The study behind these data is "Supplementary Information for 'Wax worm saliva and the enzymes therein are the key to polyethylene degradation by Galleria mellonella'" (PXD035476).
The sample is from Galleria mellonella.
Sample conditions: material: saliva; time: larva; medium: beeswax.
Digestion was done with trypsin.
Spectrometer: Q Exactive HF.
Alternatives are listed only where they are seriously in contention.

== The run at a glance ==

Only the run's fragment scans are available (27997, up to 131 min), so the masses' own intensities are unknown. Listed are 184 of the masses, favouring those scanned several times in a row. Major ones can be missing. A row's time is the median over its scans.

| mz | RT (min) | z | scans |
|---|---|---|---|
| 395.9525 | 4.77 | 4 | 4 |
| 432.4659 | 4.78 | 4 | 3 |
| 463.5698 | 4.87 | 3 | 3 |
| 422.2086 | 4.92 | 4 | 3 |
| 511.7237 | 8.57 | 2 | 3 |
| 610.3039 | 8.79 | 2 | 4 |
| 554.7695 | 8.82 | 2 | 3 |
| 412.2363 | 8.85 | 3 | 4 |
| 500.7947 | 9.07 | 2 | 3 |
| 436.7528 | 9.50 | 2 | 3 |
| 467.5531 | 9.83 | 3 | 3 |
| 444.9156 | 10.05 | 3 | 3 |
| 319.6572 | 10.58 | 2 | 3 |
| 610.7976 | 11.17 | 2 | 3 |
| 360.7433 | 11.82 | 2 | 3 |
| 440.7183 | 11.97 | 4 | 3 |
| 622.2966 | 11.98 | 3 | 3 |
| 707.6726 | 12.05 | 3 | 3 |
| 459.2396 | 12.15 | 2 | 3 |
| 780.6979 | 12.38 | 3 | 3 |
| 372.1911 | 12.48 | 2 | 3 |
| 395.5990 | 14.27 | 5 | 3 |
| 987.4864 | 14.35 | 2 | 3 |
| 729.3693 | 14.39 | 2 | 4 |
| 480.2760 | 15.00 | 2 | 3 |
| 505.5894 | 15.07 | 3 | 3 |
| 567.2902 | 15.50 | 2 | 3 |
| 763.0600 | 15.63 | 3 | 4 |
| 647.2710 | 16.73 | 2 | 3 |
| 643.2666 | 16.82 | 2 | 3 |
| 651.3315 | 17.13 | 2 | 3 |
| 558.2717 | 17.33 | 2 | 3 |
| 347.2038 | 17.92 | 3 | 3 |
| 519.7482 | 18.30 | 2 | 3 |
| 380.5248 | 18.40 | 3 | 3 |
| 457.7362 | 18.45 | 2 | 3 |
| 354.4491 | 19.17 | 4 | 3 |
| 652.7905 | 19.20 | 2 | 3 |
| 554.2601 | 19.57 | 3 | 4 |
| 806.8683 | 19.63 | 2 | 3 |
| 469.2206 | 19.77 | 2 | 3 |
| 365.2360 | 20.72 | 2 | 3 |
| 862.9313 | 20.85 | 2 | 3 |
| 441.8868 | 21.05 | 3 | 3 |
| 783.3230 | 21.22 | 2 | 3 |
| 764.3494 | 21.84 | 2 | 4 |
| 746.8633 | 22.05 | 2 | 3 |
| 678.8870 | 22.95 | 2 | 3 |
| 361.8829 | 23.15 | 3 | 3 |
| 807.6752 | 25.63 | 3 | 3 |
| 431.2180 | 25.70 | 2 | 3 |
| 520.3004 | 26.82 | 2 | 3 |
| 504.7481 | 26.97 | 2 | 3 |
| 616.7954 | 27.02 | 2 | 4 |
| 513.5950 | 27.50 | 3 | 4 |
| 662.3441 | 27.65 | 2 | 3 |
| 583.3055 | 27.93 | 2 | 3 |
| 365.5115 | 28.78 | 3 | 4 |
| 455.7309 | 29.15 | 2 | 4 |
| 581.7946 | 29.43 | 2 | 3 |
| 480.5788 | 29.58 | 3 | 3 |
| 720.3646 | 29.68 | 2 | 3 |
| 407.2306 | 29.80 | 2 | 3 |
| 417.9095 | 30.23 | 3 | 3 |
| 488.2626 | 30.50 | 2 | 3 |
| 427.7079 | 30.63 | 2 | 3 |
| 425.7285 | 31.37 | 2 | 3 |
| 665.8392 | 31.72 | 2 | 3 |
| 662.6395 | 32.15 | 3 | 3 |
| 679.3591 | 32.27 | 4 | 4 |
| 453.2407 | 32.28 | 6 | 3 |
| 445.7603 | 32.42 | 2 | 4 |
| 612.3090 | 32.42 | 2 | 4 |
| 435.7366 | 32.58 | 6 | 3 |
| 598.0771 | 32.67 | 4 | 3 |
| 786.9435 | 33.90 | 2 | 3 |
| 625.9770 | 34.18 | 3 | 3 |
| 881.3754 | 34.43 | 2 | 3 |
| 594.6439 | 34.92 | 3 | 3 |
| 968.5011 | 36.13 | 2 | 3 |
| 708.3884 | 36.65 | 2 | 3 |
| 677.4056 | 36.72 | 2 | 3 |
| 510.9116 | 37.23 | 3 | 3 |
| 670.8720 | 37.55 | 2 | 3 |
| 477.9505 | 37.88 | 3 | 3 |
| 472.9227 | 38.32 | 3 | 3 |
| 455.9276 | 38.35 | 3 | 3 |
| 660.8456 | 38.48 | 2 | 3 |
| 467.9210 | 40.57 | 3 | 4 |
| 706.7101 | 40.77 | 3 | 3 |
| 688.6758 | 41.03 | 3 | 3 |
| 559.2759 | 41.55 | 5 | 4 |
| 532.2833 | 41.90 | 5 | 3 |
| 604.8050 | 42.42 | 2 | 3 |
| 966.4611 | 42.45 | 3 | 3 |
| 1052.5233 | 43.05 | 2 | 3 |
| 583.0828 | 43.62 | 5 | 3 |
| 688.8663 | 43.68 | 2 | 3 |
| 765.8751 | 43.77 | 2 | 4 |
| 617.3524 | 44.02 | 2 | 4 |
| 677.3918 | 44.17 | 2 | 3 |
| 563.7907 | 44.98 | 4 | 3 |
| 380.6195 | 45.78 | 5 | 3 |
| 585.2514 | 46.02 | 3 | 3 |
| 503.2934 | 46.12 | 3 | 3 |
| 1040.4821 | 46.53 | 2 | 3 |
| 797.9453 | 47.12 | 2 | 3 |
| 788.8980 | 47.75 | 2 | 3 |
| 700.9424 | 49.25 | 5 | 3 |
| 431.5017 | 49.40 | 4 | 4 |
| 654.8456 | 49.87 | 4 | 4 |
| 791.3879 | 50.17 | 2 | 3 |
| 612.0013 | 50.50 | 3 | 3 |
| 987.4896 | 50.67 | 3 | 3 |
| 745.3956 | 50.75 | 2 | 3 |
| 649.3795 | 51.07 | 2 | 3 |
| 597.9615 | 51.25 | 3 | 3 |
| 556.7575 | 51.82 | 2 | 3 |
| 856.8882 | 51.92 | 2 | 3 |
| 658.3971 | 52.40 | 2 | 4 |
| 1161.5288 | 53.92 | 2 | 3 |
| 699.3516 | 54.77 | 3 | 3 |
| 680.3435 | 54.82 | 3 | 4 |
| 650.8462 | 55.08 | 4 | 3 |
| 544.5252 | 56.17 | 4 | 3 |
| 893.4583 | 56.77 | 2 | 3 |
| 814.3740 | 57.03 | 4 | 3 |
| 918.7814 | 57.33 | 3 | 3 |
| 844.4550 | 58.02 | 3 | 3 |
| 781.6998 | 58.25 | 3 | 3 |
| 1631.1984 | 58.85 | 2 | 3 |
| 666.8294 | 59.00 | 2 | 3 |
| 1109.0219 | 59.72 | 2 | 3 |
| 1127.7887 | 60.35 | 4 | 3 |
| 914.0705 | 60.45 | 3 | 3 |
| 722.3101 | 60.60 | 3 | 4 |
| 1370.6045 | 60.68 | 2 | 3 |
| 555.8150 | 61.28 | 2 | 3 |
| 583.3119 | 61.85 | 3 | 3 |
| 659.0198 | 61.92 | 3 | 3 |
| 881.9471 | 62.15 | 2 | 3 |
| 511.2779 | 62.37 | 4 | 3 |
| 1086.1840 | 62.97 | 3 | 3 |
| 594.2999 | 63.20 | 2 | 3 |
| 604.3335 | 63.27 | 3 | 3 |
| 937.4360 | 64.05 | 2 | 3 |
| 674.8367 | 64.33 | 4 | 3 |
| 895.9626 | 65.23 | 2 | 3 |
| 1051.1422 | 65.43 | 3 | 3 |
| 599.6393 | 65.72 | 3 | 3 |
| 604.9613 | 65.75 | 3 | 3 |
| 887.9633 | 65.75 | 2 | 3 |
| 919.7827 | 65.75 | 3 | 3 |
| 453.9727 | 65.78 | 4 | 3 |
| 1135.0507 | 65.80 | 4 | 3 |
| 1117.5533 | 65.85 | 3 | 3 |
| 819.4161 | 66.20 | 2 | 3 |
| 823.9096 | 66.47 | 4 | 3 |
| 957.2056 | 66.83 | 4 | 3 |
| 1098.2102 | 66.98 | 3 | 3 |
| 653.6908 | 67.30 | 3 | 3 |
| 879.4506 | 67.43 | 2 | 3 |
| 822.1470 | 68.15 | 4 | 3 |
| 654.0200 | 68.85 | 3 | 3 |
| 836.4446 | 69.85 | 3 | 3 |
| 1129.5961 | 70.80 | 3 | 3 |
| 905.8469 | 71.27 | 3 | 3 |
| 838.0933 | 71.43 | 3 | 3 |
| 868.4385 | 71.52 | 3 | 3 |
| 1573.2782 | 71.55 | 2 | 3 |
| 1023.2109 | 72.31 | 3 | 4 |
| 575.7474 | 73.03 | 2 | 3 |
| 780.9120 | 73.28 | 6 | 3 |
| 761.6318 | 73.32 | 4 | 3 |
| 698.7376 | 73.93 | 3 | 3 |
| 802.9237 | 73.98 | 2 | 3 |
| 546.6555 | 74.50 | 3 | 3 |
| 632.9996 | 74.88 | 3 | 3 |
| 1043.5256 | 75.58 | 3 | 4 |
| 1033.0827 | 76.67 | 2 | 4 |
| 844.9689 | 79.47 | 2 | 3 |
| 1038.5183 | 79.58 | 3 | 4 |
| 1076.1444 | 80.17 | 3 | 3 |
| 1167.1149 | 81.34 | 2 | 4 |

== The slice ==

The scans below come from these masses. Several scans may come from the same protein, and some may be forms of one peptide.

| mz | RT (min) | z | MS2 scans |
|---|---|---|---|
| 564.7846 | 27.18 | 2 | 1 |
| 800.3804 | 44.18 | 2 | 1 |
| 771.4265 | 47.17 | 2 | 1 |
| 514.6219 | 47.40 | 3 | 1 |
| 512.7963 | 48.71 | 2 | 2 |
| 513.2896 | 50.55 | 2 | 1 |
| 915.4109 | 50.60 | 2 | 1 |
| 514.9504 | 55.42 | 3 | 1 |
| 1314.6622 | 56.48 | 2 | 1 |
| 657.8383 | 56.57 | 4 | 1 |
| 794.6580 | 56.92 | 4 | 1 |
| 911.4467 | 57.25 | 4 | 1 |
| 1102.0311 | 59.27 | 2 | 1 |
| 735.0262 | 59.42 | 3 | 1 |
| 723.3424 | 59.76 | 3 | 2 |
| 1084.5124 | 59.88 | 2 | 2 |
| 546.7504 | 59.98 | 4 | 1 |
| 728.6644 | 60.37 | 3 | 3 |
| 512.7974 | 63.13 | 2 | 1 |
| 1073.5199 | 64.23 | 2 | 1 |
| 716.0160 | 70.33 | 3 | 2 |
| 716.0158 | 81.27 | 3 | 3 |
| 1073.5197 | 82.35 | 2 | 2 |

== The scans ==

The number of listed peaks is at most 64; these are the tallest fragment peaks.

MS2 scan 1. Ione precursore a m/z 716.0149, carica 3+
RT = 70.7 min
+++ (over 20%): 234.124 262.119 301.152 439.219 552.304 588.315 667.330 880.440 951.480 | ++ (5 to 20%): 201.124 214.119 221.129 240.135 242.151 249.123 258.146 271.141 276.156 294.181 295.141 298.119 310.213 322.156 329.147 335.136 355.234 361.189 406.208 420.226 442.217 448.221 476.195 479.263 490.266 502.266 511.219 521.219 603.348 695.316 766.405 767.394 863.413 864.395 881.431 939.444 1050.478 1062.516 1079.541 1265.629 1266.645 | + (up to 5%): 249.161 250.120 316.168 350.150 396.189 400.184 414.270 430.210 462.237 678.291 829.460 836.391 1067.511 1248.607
Matched peaks: 276.156 y_2+ +EK; 439.219 y_3+ +Y; 552.304 y_4+ +L; 667.330 y_5+ +D; 766.405 y_6+ +V; 880.440 y_7+ +N; 951.480 y_8+ +A; 1079.541 y_9+ +Q; 1265.629 y_10+ +W; 301.152 b_3+ +SVN; 448.221 b_4+ +F; 881.431 b_8+; 1067.511 b_9+ +W; 258.146 y_2-H2O+; 1062.516 y_9-NH3+; 1248.607 y_10-NH3+; 430.210 b_4-H2O+; 863.413 b_8-H2O+; 864.395 b_8-NH3+; 1050.478 b_9-NH3+; 420.226 a_4+; 214.119 int(VN); 234.124 int(NF-CO); 262.119 int(NF); 271.141 int(VGN); 322.156 int(YW-CO); 329.147 int(NVD); 335.136 int(GNY); 350.150 int(YW); 361.189 int(VNF); 400.184 int(ANVD); 521.219 int(GNYW)
Sequences that fit:
#1 SVNFVGNYWQANVDLYEK (prob. 0.99)
From: Arylphorin-like (LOC113516215, A0ABM3N0F0)

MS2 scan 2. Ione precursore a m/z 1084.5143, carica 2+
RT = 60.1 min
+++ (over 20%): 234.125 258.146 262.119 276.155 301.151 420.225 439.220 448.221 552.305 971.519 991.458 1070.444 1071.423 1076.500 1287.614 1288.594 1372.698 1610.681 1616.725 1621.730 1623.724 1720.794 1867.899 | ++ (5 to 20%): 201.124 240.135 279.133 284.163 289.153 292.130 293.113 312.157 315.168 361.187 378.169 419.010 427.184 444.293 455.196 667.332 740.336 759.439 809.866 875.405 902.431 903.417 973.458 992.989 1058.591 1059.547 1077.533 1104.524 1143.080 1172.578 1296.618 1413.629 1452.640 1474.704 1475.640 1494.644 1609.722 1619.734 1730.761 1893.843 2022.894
Compared with scan 1, the neutral mass is about 21.99 Da heavier. The peaks in common include scan 1's b_3+, b_4+, y_2+, y_3+ and y_4+. Moved by the same mass: that scan's y_7+ to 902.431, y_8+ to 973.458, y_10+ to 1287.614.
Matched peaks: 276.155 y_2+ +EK; 439.220 y_3+ +Y; 552.305 y_4+ +L; 902.431 y_7+ +NVD[+21.9819]; 973.458 y_8+ +A; 1287.614 y_10+ +WQ; 1621.730 y_13+ +GNY; 1720.794 y_14+ +V; 1867.899 y_15+ +F; 991.458 y_16++ +N; 301.151 b_3+ +SVN; 448.221 b_4+ +F; 1616.725 b_14+; 258.146 y_2-H2O+; 420.225 a_4+; 234.125 int(NF-CO); 262.119 int(NF); 293.113 int(YE); 361.187 int(VNF)
Sequences that fit:
#1 SVNFVGNYWQANVDLYEK and a sodium ion in place of a proton (+21.982 Da), position not fixed by the fragments (prob. 0.90)
From: Arylphorin-like (LOC113516215, A0ABM3N0F0)

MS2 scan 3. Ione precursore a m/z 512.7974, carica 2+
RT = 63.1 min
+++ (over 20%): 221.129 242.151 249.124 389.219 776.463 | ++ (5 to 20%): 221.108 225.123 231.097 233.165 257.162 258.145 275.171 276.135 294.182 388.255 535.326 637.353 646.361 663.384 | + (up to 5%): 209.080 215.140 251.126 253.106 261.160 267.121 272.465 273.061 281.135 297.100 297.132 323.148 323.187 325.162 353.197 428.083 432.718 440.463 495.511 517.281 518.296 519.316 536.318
Matched peaks: 275.171 y_2+ +QK; 388.255 y_3+ +L; 535.326 y_4+ +F; 663.384 y_5+ +Q; 776.463 y_6+ +L; 249.124 b_2+ +TF; 257.162 y_2-H2O+; 258.145 y_2-NH3+; 518.296 y_4-NH3+; 646.361 y_5-NH3+; 221.129 a_2+; 233.165 int(FL-CO); 242.151 int(LQ); 261.160 int(FL); 276.135 int(QF); 389.219 int(FLQ); 517.281 int(QFLQ)
Sequences that fit:
#1 TFLQFLQK (prob. 0.99)
From: Arylphorin-like (LOC113516215, A0ABM3N0F0)

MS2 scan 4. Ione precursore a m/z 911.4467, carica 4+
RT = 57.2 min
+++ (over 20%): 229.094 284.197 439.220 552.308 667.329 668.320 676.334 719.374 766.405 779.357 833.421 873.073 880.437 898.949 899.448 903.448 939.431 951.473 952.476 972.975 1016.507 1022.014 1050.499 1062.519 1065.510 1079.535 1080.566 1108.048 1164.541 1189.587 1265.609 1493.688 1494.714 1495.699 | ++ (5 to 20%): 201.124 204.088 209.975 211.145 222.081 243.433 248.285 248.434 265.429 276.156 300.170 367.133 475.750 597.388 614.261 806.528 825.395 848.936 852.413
Matched peaks: 276.156 y_2+ +EK; 439.220 y_3+ +Y; 552.308 y_4+ +L; 667.329 y_5+ +D; 766.405 y_6+ +V; 880.437 y_7+ +N; 951.473 y_8+ +A; 1079.535 y_9+ +Q; 1265.609 y_10+ +W; 719.374 b_6+; 899.448 b_15++; 972.975 b_16++ +F; 1108.048 b_19++ +VGN; 1189.587 b_20++ +Y; 1062.519 y_9-NH3+; 833.421 b_14-H2O++
Sequences that fit:
#1 AYKQEVDLYNSK[+58.0055]SVNFVGNYWQANVDLYEK (prob. 0.30)
#2 something else (prob. 0.70)
From: Arylphorin-like (LOC113516215, A0ABM3N0F0), if the peptide is right

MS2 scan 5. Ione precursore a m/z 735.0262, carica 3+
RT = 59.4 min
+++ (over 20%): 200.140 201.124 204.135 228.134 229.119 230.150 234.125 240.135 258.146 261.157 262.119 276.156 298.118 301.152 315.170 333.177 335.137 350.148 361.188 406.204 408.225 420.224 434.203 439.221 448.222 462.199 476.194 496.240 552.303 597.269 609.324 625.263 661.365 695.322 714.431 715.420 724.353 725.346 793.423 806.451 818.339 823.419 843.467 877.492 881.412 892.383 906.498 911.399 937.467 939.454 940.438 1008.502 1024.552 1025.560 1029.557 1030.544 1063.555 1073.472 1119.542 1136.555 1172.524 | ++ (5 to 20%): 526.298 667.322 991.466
Matched peaks: 333.177 y_2+ +E[+57.0215]K; 496.240 y_3+ +Y; 609.324 y_4+ +L; 724.353 y_5+ +D; 823.419 y_6+ +V; 937.467 y_7+ +N; 1008.502 y_8+ +A; 1136.555 y_9+ +Q; 301.152 b_3+ +SVN; 448.222 b_4+ +F; 881.412 b_8+; 315.170 y_2-H2O+; 991.466 y_8-NH3+; 1119.542 y_9-NH3+; 420.224 a_4+; 335.137 int(GNY); 361.188 int(VNF); 434.203 int(VGNY)
Sequences that fit:
#1 SVNFVGNYWQANVDLYE[+57.0215]K (prob. 0.25)
#2 SVNFVGNYWQANVD[+57.0215]LYEK (prob. 0.25)
#3 SVNFVGNYWQANVDLYEK[+57.0215] (prob. 0.20)
#4 something else (prob. 0.30)
From: Arylphorin-like (LOC113516215, A0ABM3N0F0), if the peptide is right

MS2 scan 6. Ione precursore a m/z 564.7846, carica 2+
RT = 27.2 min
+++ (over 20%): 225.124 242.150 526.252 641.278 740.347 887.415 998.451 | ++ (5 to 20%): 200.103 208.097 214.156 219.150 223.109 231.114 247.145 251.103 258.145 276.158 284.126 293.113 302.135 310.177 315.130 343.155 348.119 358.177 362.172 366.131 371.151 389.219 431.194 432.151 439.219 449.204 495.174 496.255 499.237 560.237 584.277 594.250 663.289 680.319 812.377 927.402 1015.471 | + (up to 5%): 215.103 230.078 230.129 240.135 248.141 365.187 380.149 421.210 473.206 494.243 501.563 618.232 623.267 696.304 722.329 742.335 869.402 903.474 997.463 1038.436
Matched peaks: 276.158 y_2+ +EK; 439.219 y_3+ +Y; 526.252 y_4+ +S; 641.278 y_5+ +D; 740.347 y_6+ +V; 887.415 y_7+ +F; 1015.471 y_8+ +Q; 242.150 b_2+ +IQ; 389.219 b_3+ +F; 258.145 y_2-H2O+; 421.210 y_3-H2O+; 623.267 y_5-H2O+; 869.402 y_7-H2O+; 997.463 y_8-H2O+; 998.451 y_8-NH3+; 499.237 y_8-H2O++; 225.124 b_2-NH3+; 214.156 a_2+; 215.103 int(VD); 219.150 int(FV-CO); 223.109 int(SY-CO); 247.145 int(FV); 251.103 int(SY); 284.126 int(VDS-H2O); 293.113 int(YE); 302.135 int(VDS); 348.119 int(DSY-H2O); 362.172 int(FVD); 366.131 int(DSY); 380.149 int(SYE); 449.204 int(FVDS); 495.174 int(DSYE)
Sequences that fit:
#1 IQFVDSYEK (prob. 0.99)
From: Arylphorin-like (LOC113516215, A0ABM3N0F0)

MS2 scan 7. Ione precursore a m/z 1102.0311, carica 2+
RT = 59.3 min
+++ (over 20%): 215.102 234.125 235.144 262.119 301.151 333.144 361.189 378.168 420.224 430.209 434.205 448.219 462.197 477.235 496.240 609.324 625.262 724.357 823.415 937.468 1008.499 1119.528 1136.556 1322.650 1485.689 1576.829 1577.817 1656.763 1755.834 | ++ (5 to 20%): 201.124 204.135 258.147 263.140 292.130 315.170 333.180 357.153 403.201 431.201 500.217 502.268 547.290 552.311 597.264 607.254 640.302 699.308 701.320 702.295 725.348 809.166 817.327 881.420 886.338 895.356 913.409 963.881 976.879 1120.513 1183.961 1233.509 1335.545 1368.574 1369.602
Matched peaks: 204.135 y_1+ +K[+57.0215]; 333.180 y_2+ +E; 496.240 y_3+ +Y; 609.324 y_4+ +L; 724.357 y_5+ +D; 823.415 y_6+ +V; 937.468 y_7+ +N; 1008.499 y_8+ +A; 1136.556 y_9+ +Q; 1322.650 y_10+ +W; 1485.689 y_11+ +Y; 1656.763 y_13+ +GN; 1755.834 y_14+ +V; 301.151 b_3+ +SVN; 448.219 b_4+ +F; 547.290 b_5+ +V; 881.420 b_8+ +GNY; 315.170 y_2-H2O+; 1119.528 y_9-NH3+; 430.209 b_4-H2O+; 431.201 b_4-NH3+; 701.320 b_7-NH3+; 420.224 a_4+; 215.102 int(VD); 234.125 int(NF-CO); 262.119 int(NF); 361.189 int(VNF); 434.205 int(VGNY)
Sequences that fit:
#1 SVNFVGNYWQANVDLYEK[+57.0215] (prob. 0.45)
#2 SVNFVGNYWQANVDLYE[+57.0215]K (prob. 0.30)
#3 something else (prob. 0.25)
From: Arylphorin-like (LOC113516215, A0ABM3N0F0), if the peptide is right

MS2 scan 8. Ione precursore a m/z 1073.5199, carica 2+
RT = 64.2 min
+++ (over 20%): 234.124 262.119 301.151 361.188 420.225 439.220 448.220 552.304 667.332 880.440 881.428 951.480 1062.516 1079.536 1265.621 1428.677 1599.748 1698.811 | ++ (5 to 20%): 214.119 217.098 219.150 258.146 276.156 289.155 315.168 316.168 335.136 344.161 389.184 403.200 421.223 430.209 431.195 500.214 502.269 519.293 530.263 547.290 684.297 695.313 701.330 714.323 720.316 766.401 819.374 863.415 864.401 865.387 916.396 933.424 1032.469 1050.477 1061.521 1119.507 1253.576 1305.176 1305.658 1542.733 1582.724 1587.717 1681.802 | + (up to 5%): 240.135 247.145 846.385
The same neutral mass as scan 1, at another charge, but 6 min earlier. Recurring here: that scan's y_3+, y_4+, y_5+, y_6+, y_7+, y_8+, y_9+ and y_10+.
Matched peaks: 276.156 y_2+ +EK; 439.220 y_3+ +Y; 552.304 y_4+ +L; 667.332 y_5+ +D; 766.401 y_6+ +V; 880.440 y_7+ +N; 951.480 y_8+ +A; 1079.536 y_9+ +Q; 1265.621 y_10+ +W; 1428.677 y_11+ +Y; 1542.733 y_12+ +N; 1599.748 y_13+ +G; 1698.811 y_14+ +V; 301.151 b_3+ +SVN; 448.220 b_4+ +F; 547.290 b_5+ +V; 258.146 y_2-H2O+; 1061.521 y_9-H2O+; 1062.516 y_9-NH3+; 1582.724 y_13-NH3+; 1681.802 y_14-NH3+; 430.209 b_4-H2O+; 431.195 b_4-NH3+; 530.263 b_5-NH3+; 701.330 b_7-NH3+; 1050.477 b_9-NH3+; 420.225 a_4+; 519.293 a_5+; 214.119 int(VN); 219.150 int(FV-CO); 234.124 int(NF-CO); 247.145 int(FV); 262.119 int(NF); 335.136 int(GNY); 361.188 int(VNF)
Sequences that fit:
#1 SVNFVGNYWQANVDLYEK (prob. 0.99)
From: Arylphorin-like (LOC113516215, A0ABM3N0F0)

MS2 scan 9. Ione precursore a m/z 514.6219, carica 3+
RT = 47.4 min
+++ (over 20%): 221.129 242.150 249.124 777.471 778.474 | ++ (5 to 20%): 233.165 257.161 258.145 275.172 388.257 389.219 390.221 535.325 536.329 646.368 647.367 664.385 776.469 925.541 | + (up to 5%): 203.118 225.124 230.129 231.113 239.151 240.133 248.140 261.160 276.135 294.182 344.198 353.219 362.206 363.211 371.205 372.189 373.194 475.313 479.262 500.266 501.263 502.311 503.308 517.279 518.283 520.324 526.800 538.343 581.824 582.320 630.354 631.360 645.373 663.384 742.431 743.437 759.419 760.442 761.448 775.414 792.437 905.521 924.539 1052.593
Against scan 3, the neutral mass is about 517.26 Da heavier. The peaks in common include scan 3's b_2+. Shifted by that mass: scan 3's y_2+ to 792.437 (y_6+ here), y_3+ to 905.521 (y_7+ here), y_4+ to 1052.593 (y_8+ here).
Matched peaks: 294.182 y_2+ +FK; 479.262 y_4+ +GQ; 240.133 y_4++; 664.385 y_5+ +K[+57.0215]; 792.437 y_6+ +Q; 905.521 y_7+ +L; 1052.593 y_8+ +F; 526.800 y_8++; 647.367 y_10++ +LQ; 249.124 b_2+ +TF; 362.206 b_3+ +L; 775.414 y_6-NH3+; 518.283 y_8-NH3++; 582.320 y_9-NH3++; 231.113 b_2-H2O+; 344.198 b_3-H2O+; 221.129 a_2+; 233.165 int(FL-CO); 242.150 int(LQ); 248.140 int(QF-CO); 261.160 int(FL); 276.135 int(QF); 371.205 int(QK[+57.0215]G); 389.219 int(FLQ); 517.279 int(QFLQ)
Sequences that fit:
#1 TFLQFLQK[+57.0215]GQFK (prob. 0.75)
#2 something else (prob. 0.25)
From: Arylphorin-like (LOC113516215, A0ABM3N0F0), if the peptide is right

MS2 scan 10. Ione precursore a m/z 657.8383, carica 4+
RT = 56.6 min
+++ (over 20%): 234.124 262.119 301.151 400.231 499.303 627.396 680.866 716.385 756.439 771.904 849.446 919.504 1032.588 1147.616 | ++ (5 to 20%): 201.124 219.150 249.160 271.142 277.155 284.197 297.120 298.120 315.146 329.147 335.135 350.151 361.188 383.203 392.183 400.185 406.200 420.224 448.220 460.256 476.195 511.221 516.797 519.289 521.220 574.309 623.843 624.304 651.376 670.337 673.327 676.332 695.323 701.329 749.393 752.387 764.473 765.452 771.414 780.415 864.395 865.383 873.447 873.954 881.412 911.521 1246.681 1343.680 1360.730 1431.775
Matched peaks: 400.231 y_3+ +PQR; 499.303 y_4+ +V; 627.396 y_5+ +K; 756.439 y_6+ +E; 919.504 y_7+ +Y; 460.256 y_7++; 1032.588 y_8+ +L; 516.797 y_8++; 1147.616 y_9+ +D; 574.309 y_9++; 1246.681 y_10+ +V; 623.843 y_10++; 1360.730 y_11+ +N; 680.866 y_11++; 1431.775 y_12+ +A; 716.385 y_12++; 780.415 y_13++ +Q; 873.447 y_14++ +W; 301.151 b_3+ +SVN; 448.220 b_4+ +F; 881.412 b_8+; 771.414 y_13-H2O++; 771.904 y_13-NH3++; 701.329 b_7-NH3+; 864.395 b_8-NH3+; 420.224 a_4+; 234.124 int(NF-CO); 249.160 int(LY-CO); 262.119 int(NF); 271.142 int(VGN); 277.155 int(LY); 315.146 int(WQ); 329.147 int(NVD); 335.135 int(GNY); 350.151 int(YW); 361.188 int(VNF); 392.183 int(DLY); 400.185 int(ANVD); 406.200 int(LYE); 521.220 int(GNYW); 873.954 y_14++ isotope
Sequences that fit:
#1 SVNFVGNYWQANVDLYEKVPQR selected as M+2 (prob. 0.98)
From: Arylphorin-like (LOC113516215, A0ABM3N0F0)

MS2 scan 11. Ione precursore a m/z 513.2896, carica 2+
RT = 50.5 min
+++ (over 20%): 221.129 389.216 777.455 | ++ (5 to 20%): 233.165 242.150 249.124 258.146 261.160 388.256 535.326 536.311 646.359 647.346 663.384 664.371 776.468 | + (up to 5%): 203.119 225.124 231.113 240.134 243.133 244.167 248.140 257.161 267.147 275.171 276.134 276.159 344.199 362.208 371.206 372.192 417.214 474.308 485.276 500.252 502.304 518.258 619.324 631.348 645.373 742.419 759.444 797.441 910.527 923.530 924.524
Compared with scan 3, this peptide measures about 0.98 Da heavier. Recurring here: scan 3's b_2+, y_2+, y_3+ and y_4+. Moved by the same mass: that scan's y_5+ to 664.371, y_6+ to 777.455.
Matched peaks: 275.171 y_2+ +QK; 388.256 y_3+ +L; 535.326 y_4+ +F; 664.371 y_5+ +Q[+0.9840]; 777.455 y_6+ +L; 924.524 y_7+ +F; 249.124 b_2+ +TF; 362.208 b_3+ +L; 257.161 y_2-H2O+; 258.146 y_2-NH3+; 647.346 y_5-NH3+; 231.113 b_2-H2O+; 344.199 b_3-H2O+; 221.129 a_2+; 233.165 int(FL-CO); 242.150 int(LQ); 243.133 int(LQ[+0.9840]); 261.160 int(FL); 389.216 int(FLQ); 518.258 int(Q[+0.9840]FLQ)
Sequences that fit:
#1 TFLQ[+0.9840]FLQK (prob. 0.60)
#2 TFLQFLQK selected as M+1 (prob. 0.35)
From: Arylphorin-like (LOC113516215, A0ABM3N0F0)

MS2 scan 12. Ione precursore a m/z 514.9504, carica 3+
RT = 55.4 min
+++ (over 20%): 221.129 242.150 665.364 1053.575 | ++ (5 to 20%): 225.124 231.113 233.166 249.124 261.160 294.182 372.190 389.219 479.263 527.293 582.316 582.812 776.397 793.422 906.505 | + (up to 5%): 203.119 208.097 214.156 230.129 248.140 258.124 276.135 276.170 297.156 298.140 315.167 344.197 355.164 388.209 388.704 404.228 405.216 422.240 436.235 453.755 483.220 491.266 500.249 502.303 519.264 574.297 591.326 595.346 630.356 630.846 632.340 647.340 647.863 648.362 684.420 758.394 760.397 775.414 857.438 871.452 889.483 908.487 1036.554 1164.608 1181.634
Relative to scan 3, this peptide measures about 518.25 Da heavier. Recurring here: scan 3's b_2+. Moved by the same mass: scan 3's y_2+ to 793.422 (y_6+ here), y_3+ to 906.505 (y_7+ here), y_4+ to 1053.575 (y_8+ here), y_5+ to 1181.634 (y_9+ here).
Matched peaks: 294.182 y_2+ +FK; 422.240 y_3+ +Q; 479.263 y_4+ +G; 665.364 y_5+ +K[+58.0055]; 793.422 y_6+ +Q; 906.505 y_7+ +L; 453.755 y_7++; 1053.575 y_8+ +F; 527.293 y_8++; 1181.634 y_9+ +Q; 591.326 y_9++; 647.863 y_10++ +L; 249.124 b_2+ +TF; 276.170 y_2-H2O+; 404.228 y_3-H2O+; 405.216 y_3-NH3+; 776.397 y_6-NH3+; 388.704 y_6-NH3++; 889.483 y_7-NH3+; 1036.554 y_8-NH3+; 1164.608 y_9-NH3+; 582.812 y_9-NH3++; 231.113 b_2-H2O+; 344.197 b_3-H2O+; 221.129 a_2+; 214.156 int(LQ-CO); 233.166 int(FL-CO); 242.150 int(LQ); 248.140 int(QF-CO); 261.160 int(FL); 276.135 int(QF); 315.167 int(QK[+58.0055]); 372.190 int(QK[+58.0055]G); 389.219 int(FLQ); 500.249 int(QK[+58.0055]GQ); 502.303 int(LQFL); 648.362 y_10++ isotope
Sequences that fit:
#1 TFLQFLQK[+58.0055]GQFK (prob. 0.75)
#2 something else (prob. 0.25)
From: Arylphorin-like (LOC113516215, A0ABM3N0F0), if the peptide is right

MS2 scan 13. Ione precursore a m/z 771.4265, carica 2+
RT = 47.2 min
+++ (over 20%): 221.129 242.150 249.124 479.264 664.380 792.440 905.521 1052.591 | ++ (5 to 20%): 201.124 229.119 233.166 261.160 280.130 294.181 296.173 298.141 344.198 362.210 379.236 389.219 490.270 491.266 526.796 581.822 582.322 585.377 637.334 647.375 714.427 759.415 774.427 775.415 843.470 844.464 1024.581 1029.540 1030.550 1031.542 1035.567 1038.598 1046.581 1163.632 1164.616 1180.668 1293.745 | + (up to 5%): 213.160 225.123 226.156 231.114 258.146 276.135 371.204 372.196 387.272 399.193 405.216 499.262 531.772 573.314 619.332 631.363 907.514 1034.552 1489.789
Relative to scan 3, the neutral mass is about 517.26 Da heavier. Shared peaks include scan 3's b_2+. Moved by the same mass: that scan's y_2+ to 792.440 (y_6+ here), y_3+ to 905.521 (y_7+ here), y_4+ to 1052.591 (y_8+ here), y_5+ to 1180.668 (y_9+ here), y_6+ to 1293.745 (y_10+ here).
Matched peaks: 294.181 y_2+ +FK; 479.264 y_4+ +GQ; 664.380 y_5+ +K[+57.0215]; 792.440 y_6+ +Q; 905.521 y_7+ +L; 1052.591 y_8+ +F; 526.796 y_8++; 1180.668 y_9+ +Q; 1293.745 y_10+ +L; 647.375 y_10++; 249.124 b_2+ +TF; 362.210 b_3+ +L; 490.270 b_4+ +Q; 637.334 b_5+ +F; 405.216 y_3-NH3+; 775.415 y_6-NH3+; 1035.567 y_8-NH3+; 1163.632 y_9-NH3+; 582.322 y_9-NH3++; 231.114 b_2-H2O+; 344.198 b_3-H2O+; 619.332 b_5-H2O+; 1046.581 b_8-NH3+; 221.129 a_2+; 233.166 int(FL-CO); 242.150 int(LQ); 261.160 int(FL); 276.135 int(QF); 371.204 int(QK[+57.0215]G); 389.219 int(FLQ); 499.262 int(QK[+57.0215]GQ)
Sequences that fit:
#1 TFLQFLQK[+57.0215]GQFK (prob. 0.75)
#2 something else (prob. 0.25)
From: Arylphorin-like (LOC113516215, A0ABM3N0F0), if the peptide is right

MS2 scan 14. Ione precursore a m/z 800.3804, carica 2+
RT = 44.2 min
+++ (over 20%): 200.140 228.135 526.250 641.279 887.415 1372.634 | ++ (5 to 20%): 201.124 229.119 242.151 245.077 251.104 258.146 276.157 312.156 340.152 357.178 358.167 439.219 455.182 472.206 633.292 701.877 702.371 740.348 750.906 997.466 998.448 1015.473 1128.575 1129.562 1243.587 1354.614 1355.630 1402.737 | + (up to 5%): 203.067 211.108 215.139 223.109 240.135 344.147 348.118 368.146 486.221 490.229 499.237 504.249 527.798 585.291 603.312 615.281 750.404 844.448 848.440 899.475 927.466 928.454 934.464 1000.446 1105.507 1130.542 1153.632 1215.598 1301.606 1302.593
Against scan 6, the neutral mass is about 471.19 Da heavier. The peaks in common include that scan's y_2+, y_3+, y_4+, y_5+, y_6+, y_7+ and y_8+.
Matched peaks: 276.157 y_2+ +EK; 439.219 y_3+ +Y; 526.250 y_4+ +S; 641.279 y_5+ +D; 740.348 y_6+ +V; 887.415 y_7+ +F; 1015.473 y_8+ +Q; 1128.575 y_9+ +I; 1243.587 y_10+ +D; 1372.634 y_11+ +E; 228.135 b_2+ +NI; 357.178 b_3+ +E; 472.206 b_4+ +D; 585.291 b_5+ +I; 258.146 y_2-H2O+; 997.466 y_8-H2O+; 998.448 y_8-NH3+; 499.237 y_8-H2O++; 1354.614 y_11-H2O+; 211.108 b_2-NH3+; 340.152 b_3-NH3+; 455.182 b_4-NH3+; 200.140 a_2+; 201.124 int(DI-CO); 203.067 int(DS); 223.109 int(SY-CO); 229.119 int(DI); 242.151 int(IQ); 245.077 int(ED); 251.104 int(SY); 486.221 int(EDIQ); 490.229 int(QFVD); 504.249 int(DIQF)
Sequences that fit:
#1 NIEDIQFVDSYEK (prob. 0.99)
From: Arylphorin-like (LOC113516215, A0ABM3N0F0)

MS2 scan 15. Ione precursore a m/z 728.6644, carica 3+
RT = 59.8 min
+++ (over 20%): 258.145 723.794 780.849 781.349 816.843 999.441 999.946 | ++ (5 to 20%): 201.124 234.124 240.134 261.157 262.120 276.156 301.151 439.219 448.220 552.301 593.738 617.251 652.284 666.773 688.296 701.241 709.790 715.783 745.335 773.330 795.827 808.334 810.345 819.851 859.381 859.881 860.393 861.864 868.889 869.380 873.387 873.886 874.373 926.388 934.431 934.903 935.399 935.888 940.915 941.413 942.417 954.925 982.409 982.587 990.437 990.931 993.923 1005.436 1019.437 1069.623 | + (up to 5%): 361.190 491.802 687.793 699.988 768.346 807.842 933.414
Matched peaks: 276.156 y_2+ +EK; 439.219 y_3+ +Y; 552.301 y_4+ +L; 652.284 y_10++; 868.889 y_14++; 942.417 y_15++ +F; 999.441 y_16++ +N; 301.151 b_3+ +SVN; 448.220 b_4+ +F; 258.145 y_2-H2O+; 810.345 y_13-H2O++; 859.881 y_14-H2O++; 933.414 y_15-H2O++; 990.437 y_16-H2O++; 990.931 y_16-NH3++; 361.190 int(VNF); 999.946 y_16++ isotope
Sequences that fit:
#1 SVNFVGNYWQANVDLYEK + a calcium ion in place of two protons (+37.947 Da) (site open) (prob. 0.40)
#2 something else (prob. 0.60)
From: Arylphorin-like (LOC113516215, A0ABM3N0F0), if the peptide is right

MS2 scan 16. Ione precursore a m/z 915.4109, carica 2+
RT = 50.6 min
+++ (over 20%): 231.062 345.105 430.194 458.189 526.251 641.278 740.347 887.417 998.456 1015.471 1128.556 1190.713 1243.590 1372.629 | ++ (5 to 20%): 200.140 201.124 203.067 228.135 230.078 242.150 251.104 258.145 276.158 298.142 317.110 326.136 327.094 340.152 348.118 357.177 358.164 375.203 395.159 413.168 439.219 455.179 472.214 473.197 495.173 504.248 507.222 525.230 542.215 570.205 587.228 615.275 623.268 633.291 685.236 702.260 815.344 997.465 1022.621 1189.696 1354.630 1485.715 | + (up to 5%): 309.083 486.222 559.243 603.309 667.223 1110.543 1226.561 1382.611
Against scan 14, this peptide measures about 230.06 Da heavier. Shared peaks include that scan's y_4+, y_5+, y_6+, y_7+, y_8+, y_9+, y_10+ and y_11+. Shifted by that mass: scan 14's b_2+ to 458.189 (b_4+ here), b_3+ to 587.228 (b_5+ here), b_4+ to 702.260 (b_6+ here), b_5+ to 815.344 (b_7+ here).
Matched peaks: 276.158 y_2+ +EK; 439.219 y_3+ +Y; 526.251 y_4+ +S; 641.278 y_5+ +D; 740.347 y_6+ +V; 887.417 y_7+ +F; 1015.471 y_8+ +Q; 1128.556 y_9+ +I; 1243.590 y_10+ +D; 1372.629 y_11+ +E; 1485.715 y_12+ +I; 231.062 b_2+ +DD; 345.105 b_3+ +N; 458.189 b_4+ +I; 587.228 b_5+ +E; 702.260 b_6+ +D; 815.344 b_7+ +I; 258.145 y_2-H2O+; 623.268 y_5-H2O+; 997.465 y_8-H2O+; 998.456 y_8-NH3+; 1110.543 y_9-H2O+; 1226.561 y_10-NH3+; 1354.630 y_11-H2O+; 327.094 b_3-H2O+; 570.205 b_5-NH3+; 685.236 b_6-NH3+; 203.067 a_2+; 317.110 a_3+; 430.194 a_4+; 200.140 int(NI-CO); 228.135 int(NI); 230.078 int(DN); 242.150 int(IQ); 251.104 int(SY); 340.152 int(IED-H2O); 357.177 int(NIE); 358.164 int(IED); 375.203 int(QFV); 486.222 int(EDIQ); 495.173 int(DSYE); 504.248 int(DIQF)
Sequences that fit:
#1 DDNIEDIQFVDSYEK (prob. 0.99)
From: Arylphorin-like (LOC113516215, A0ABM3N0F0)

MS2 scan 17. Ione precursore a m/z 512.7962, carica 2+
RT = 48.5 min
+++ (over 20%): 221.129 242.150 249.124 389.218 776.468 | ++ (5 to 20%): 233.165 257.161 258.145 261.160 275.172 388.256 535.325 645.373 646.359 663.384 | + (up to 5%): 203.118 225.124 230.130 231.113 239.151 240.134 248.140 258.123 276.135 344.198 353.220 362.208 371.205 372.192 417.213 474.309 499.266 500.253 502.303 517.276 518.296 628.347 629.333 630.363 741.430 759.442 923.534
The same precursor as scan 3, but 15 min earlier. Recurring here: that scan's b_2+, y_2+, y_3+, y_4+, y_5+ and y_6+.
Matched peaks: 275.172 y_2+ +QK; 388.256 y_3+ +L; 535.325 y_4+ +F; 663.384 y_5+ +Q; 776.468 y_6+ +L; 923.534 y_7+ +F; 249.124 b_2+ +TF; 362.208 b_3+ +L; 257.161 y_2-H2O+; 258.145 y_2-NH3+; 518.296 y_4-NH3+; 646.359 y_5-NH3+; 759.442 y_6-NH3+; 231.113 b_2-H2O+; 344.198 b_3-H2O+; 221.129 a_2+; 233.165 int(FL-CO); 242.150 int(LQ); 248.140 int(QF-CO); 261.160 int(FL); 276.135 int(QF); 389.218 int(FLQ); 502.303 int(LQFL); 517.276 int(QFLQ)
Sequences that fit:
#1 TFLQFLQK (prob. 0.99)
From: Arylphorin-like (LOC113516215, A0ABM3N0F0)

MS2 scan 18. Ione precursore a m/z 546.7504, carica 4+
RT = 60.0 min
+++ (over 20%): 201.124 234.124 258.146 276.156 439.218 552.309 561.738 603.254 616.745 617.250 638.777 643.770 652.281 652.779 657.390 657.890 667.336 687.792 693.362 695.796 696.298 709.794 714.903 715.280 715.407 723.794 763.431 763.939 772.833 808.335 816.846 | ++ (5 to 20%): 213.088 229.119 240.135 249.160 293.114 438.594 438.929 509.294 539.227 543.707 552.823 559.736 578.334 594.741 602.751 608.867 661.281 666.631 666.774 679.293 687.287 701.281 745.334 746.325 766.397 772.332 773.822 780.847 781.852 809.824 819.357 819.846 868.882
Matched peaks: no assignments
Sequences that fit: not identified

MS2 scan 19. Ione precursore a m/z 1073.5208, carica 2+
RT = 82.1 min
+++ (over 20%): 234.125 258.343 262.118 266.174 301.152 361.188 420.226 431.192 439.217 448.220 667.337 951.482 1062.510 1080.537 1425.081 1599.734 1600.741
Same precursor as scan 8, but 18 min later. The peaks in common include that scan's b_3+, b_4+, y_3+, y_5+, y_8+ and y_13+.
Matched peaks: 439.217 y_3+ +YEK; 667.337 y_5+ +DL; 951.482 y_8+ +ANV; 1599.734 y_13+; 301.152 b_3+ +SVN; 448.220 b_4+ +F; 1062.510 y_9-NH3+; 431.192 b_4-NH3+; 420.226 a_4+; 234.125 int(NF-CO); 262.118 int(NF); 361.188 int(VNF); 1600.741 y_13+ isotope
Sequences that fit:
#1 SVNFVGNYWQANVDLYEK (prob. 0.90)
From: Arylphorin-like (LOC113516215, A0ABM3N0F0)

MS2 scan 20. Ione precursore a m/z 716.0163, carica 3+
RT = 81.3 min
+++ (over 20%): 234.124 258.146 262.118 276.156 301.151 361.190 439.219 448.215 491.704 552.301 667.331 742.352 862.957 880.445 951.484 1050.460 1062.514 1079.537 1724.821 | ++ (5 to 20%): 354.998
The same neutral mass as scan 19, at another charge. The peaks in common include scan 19's b_3+, b_4+, y_3+, y_5+ and y_8+.
Matched peaks: 276.156 y_2+ +EK; 439.219 y_3+ +Y; 552.301 y_4+ +L; 667.331 y_5+ +D; 880.445 y_7+ +NV; 951.484 y_8+ +A; 1079.537 y_9+ +Q; 301.151 b_3+ +SVN; 448.215 b_4+ +F; 258.146 y_2-H2O+; 1062.514 y_9-NH3+; 1050.460 b_9-NH3+; 234.124 int(NF-CO); 262.118 int(NF); 361.190 int(VNF)
Sequences that fit:
#1 SVNFVGNYWQANVDLYEK (prob. 0.99)
From: Arylphorin-like (LOC113516215, A0ABM3N0F0)

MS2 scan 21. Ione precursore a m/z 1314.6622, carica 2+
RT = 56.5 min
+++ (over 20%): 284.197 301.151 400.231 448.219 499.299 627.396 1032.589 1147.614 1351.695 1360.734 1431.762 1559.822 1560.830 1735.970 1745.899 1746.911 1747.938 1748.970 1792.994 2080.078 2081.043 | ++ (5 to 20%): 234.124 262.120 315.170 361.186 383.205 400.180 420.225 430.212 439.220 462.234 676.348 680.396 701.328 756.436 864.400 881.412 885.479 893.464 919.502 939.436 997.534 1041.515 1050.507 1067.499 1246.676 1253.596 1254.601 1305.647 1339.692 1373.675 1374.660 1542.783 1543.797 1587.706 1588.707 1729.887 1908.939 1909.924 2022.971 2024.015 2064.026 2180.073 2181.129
Matched peaks: 400.231 y_3+ +PQR; 499.299 y_4+ +V; 627.396 y_5+ +K; 756.436 y_6+ +E; 919.502 y_7+ +Y; 1032.589 y_8+ +L; 1147.614 y_9+ +D; 1246.676 y_10+ +V; 1360.734 y_11+ +N; 1431.762 y_12+ +A; 1559.822 y_13+ +Q; 1745.899 y_14+ +W; 301.151 b_3+ +SVN; 448.219 b_4+ +F; 881.412 b_8+; 1067.499 b_9+ +W; 383.205 y_3-NH3+; 1542.783 y_13-NH3+; 430.212 b_4-H2O+; 701.328 b_7-NH3+; 420.225 a_4+; 234.124 int(NF-CO); 262.120 int(NF); 361.186 int(VNF); 400.180 int(ANVD); 1543.797 y_13-NH3+ isotope; 1560.830 y_13+ isotope; 1746.911 y_14+ isotope
Sequences that fit:
#1 SVNFVGNYWQANVDLYEKVPQR selected as M+2 (prob. 0.95)
From: Arylphorin-like (LOC113516215, A0ABM3N0F0)

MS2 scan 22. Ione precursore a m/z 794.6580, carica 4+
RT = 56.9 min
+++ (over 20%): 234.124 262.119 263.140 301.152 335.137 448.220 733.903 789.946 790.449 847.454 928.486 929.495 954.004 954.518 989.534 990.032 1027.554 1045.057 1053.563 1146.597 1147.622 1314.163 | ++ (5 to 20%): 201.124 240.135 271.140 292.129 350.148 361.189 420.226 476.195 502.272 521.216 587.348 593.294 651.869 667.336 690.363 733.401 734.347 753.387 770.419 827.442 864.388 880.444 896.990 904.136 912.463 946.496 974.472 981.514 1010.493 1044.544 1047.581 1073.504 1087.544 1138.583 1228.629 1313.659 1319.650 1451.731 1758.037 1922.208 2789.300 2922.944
Matched peaks: 587.348 y_9++; 651.869 y_10++ +E; 733.401 y_11++ +Y; 789.946 y_12++ +L; 847.454 y_13++ +D; 896.990 y_14++ +V; 954.004 y_15++ +N; 989.534 y_16++ +A; 1053.563 y_17++ +Q; 1146.597 y_18++ +W; 1313.659 y_21++ +GNY; 301.152 b_3+ +SVN; 448.220 b_4+ +F; 929.495 y_7-NH3+; 1044.544 y_17-H2O++; 1045.057 y_17-NH3++; 864.388 b_8-NH3+; 420.226 a_4+; 271.140 int(VGN); 335.137 int(GNY); 361.189 int(VNF); 521.216 int(GNYW); 733.903 y_11++ isotope; 790.449 y_12++ isotope; 990.032 y_16++ isotope; 1314.163 y_21++ isotope
Sequences that fit:
#1 SVNFVGNYWQANVDLYEKVPQRNYLR selected as M+3 (prob. 0.80)
#2 SVNFVGN[+0.9840]YWQANVDLYEKVPQRNYLR selected as M+2 (prob. 0.20)
From: Arylphorin-like (LOC113516215, A0ABM3N0F0)

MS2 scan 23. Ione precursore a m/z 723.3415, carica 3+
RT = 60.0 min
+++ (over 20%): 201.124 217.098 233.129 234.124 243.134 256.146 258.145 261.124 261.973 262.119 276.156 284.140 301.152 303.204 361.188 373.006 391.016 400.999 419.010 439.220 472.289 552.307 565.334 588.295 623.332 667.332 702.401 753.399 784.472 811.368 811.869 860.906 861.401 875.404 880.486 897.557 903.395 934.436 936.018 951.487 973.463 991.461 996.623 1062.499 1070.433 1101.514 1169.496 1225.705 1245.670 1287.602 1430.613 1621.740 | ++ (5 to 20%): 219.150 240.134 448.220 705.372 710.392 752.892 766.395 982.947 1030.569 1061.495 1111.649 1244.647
The same neutral mass and time as scan 2, whose b_4+, y_2+, y_3+, y_4+, y_8+, y_10+, y_13+ and y_16++ recur. So it is probably the same peptide, although on its own this scan gives no match.
Matched peaks: no assignments
Sequences that fit: not identified

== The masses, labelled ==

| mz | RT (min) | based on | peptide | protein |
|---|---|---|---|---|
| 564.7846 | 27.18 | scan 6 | IQFVDSYEK | Arylphorin-like (A0ABM3N0F0) |
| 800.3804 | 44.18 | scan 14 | NIEDIQFVDSYEK | Arylphorin-like (A0ABM3N0F0) |
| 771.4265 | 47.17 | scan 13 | TFLQFLQK[+57.0215]GQFK (uncertain) | Arylphorin-like (A0ABM3N0F0), if the peptide is right |
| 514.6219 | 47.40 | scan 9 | TFLQFLQK[+57.0215]GQFK (uncertain) | Arylphorin-like (A0ABM3N0F0), if the peptide is right |
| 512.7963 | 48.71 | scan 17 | TFLQFLQK | Arylphorin-like (A0ABM3N0F0) |
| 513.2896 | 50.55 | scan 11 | TFLQ[+0.9840]FLQK (uncertain) | Arylphorin-like (A0ABM3N0F0) |
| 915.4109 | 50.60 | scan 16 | DDNIEDIQFVDSYEK | Arylphorin-like (A0ABM3N0F0) |
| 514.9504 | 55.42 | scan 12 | TFLQFLQK[+58.0055]GQFK (uncertain) | Arylphorin-like (A0ABM3N0F0), if the peptide is right |
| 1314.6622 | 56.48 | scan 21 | SVNFVGNYWQANVDLYEKVPQR selected as M+2 | Arylphorin-like (A0ABM3N0F0) |
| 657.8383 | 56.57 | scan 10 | SVNFVGNYWQANVDLYEKVPQR selected as M+2 | Arylphorin-like (A0ABM3N0F0) |
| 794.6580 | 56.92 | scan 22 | SVNFVGNYWQANVDLYEKVPQRNYLR selected as M+3 (uncertain) | Arylphorin-like (A0ABM3N0F0) |
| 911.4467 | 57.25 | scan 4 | AYKQEVDLYNSK[+58.0055]SVNFVGNYWQANVDLYEK (only a guess) | Arylphorin-like (A0ABM3N0F0), if the peptide is right |
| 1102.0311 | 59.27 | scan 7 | SVNFVGNYWQANVDLYEK[+57.0215] (only a guess) | Arylphorin-like (A0ABM3N0F0), if the peptide is right |
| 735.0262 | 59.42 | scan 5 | SVNFVGNYWQANVDLYE[+57.0215]K (only a guess) | Arylphorin-like (A0ABM3N0F0), if the peptide is right |
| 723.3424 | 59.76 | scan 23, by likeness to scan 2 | SVNFVGNYWQANVDLYEK with a sodium ion in place of a proton (+21.982 Da); the site is not settled | Arylphorin-like (A0ABM3N0F0) |
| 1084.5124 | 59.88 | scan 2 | SVNFVGNYWQANVDLYEK, carrying a sodium ion in place of a proton (+21.982 Da) at an undetermined site | Arylphorin-like (A0ABM3N0F0) |
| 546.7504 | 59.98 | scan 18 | no label | - |
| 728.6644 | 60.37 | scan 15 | SVNFVGNYWQANVDLYEK with a calcium ion in place of two protons (+37.947 Da) (unlocalised) (only a guess) | Arylphorin-like (A0ABM3N0F0), if the peptide is right |
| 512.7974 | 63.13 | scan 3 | TFLQFLQK | Arylphorin-like (A0ABM3N0F0) |
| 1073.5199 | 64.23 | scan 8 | SVNFVGNYWQANVDLYEK | Arylphorin-like (A0ABM3N0F0) |
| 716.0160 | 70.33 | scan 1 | SVNFVGNYWQANVDLYEK | Arylphorin-like (A0ABM3N0F0) |
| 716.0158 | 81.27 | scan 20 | SVNFVGNYWQANVDLYEK | Arylphorin-like (A0ABM3N0F0) |
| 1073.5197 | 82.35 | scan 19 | SVNFVGNYWQANVDLYEK | Arylphorin-like (A0ABM3N0F0) |

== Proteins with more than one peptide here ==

- Scans 1, 2, 3, 6, 8, 10, 11, 14, 16, 17, 19, 20, 21 and 22: 7 peptides of Arylphorin-like (LOC113516215, A0ABM3N0F0). These scans cover residues 325-347 and 364-389 of its 700 residues. Scans 4, 5, 7, 9, 12, 13 and 15 may belong here too.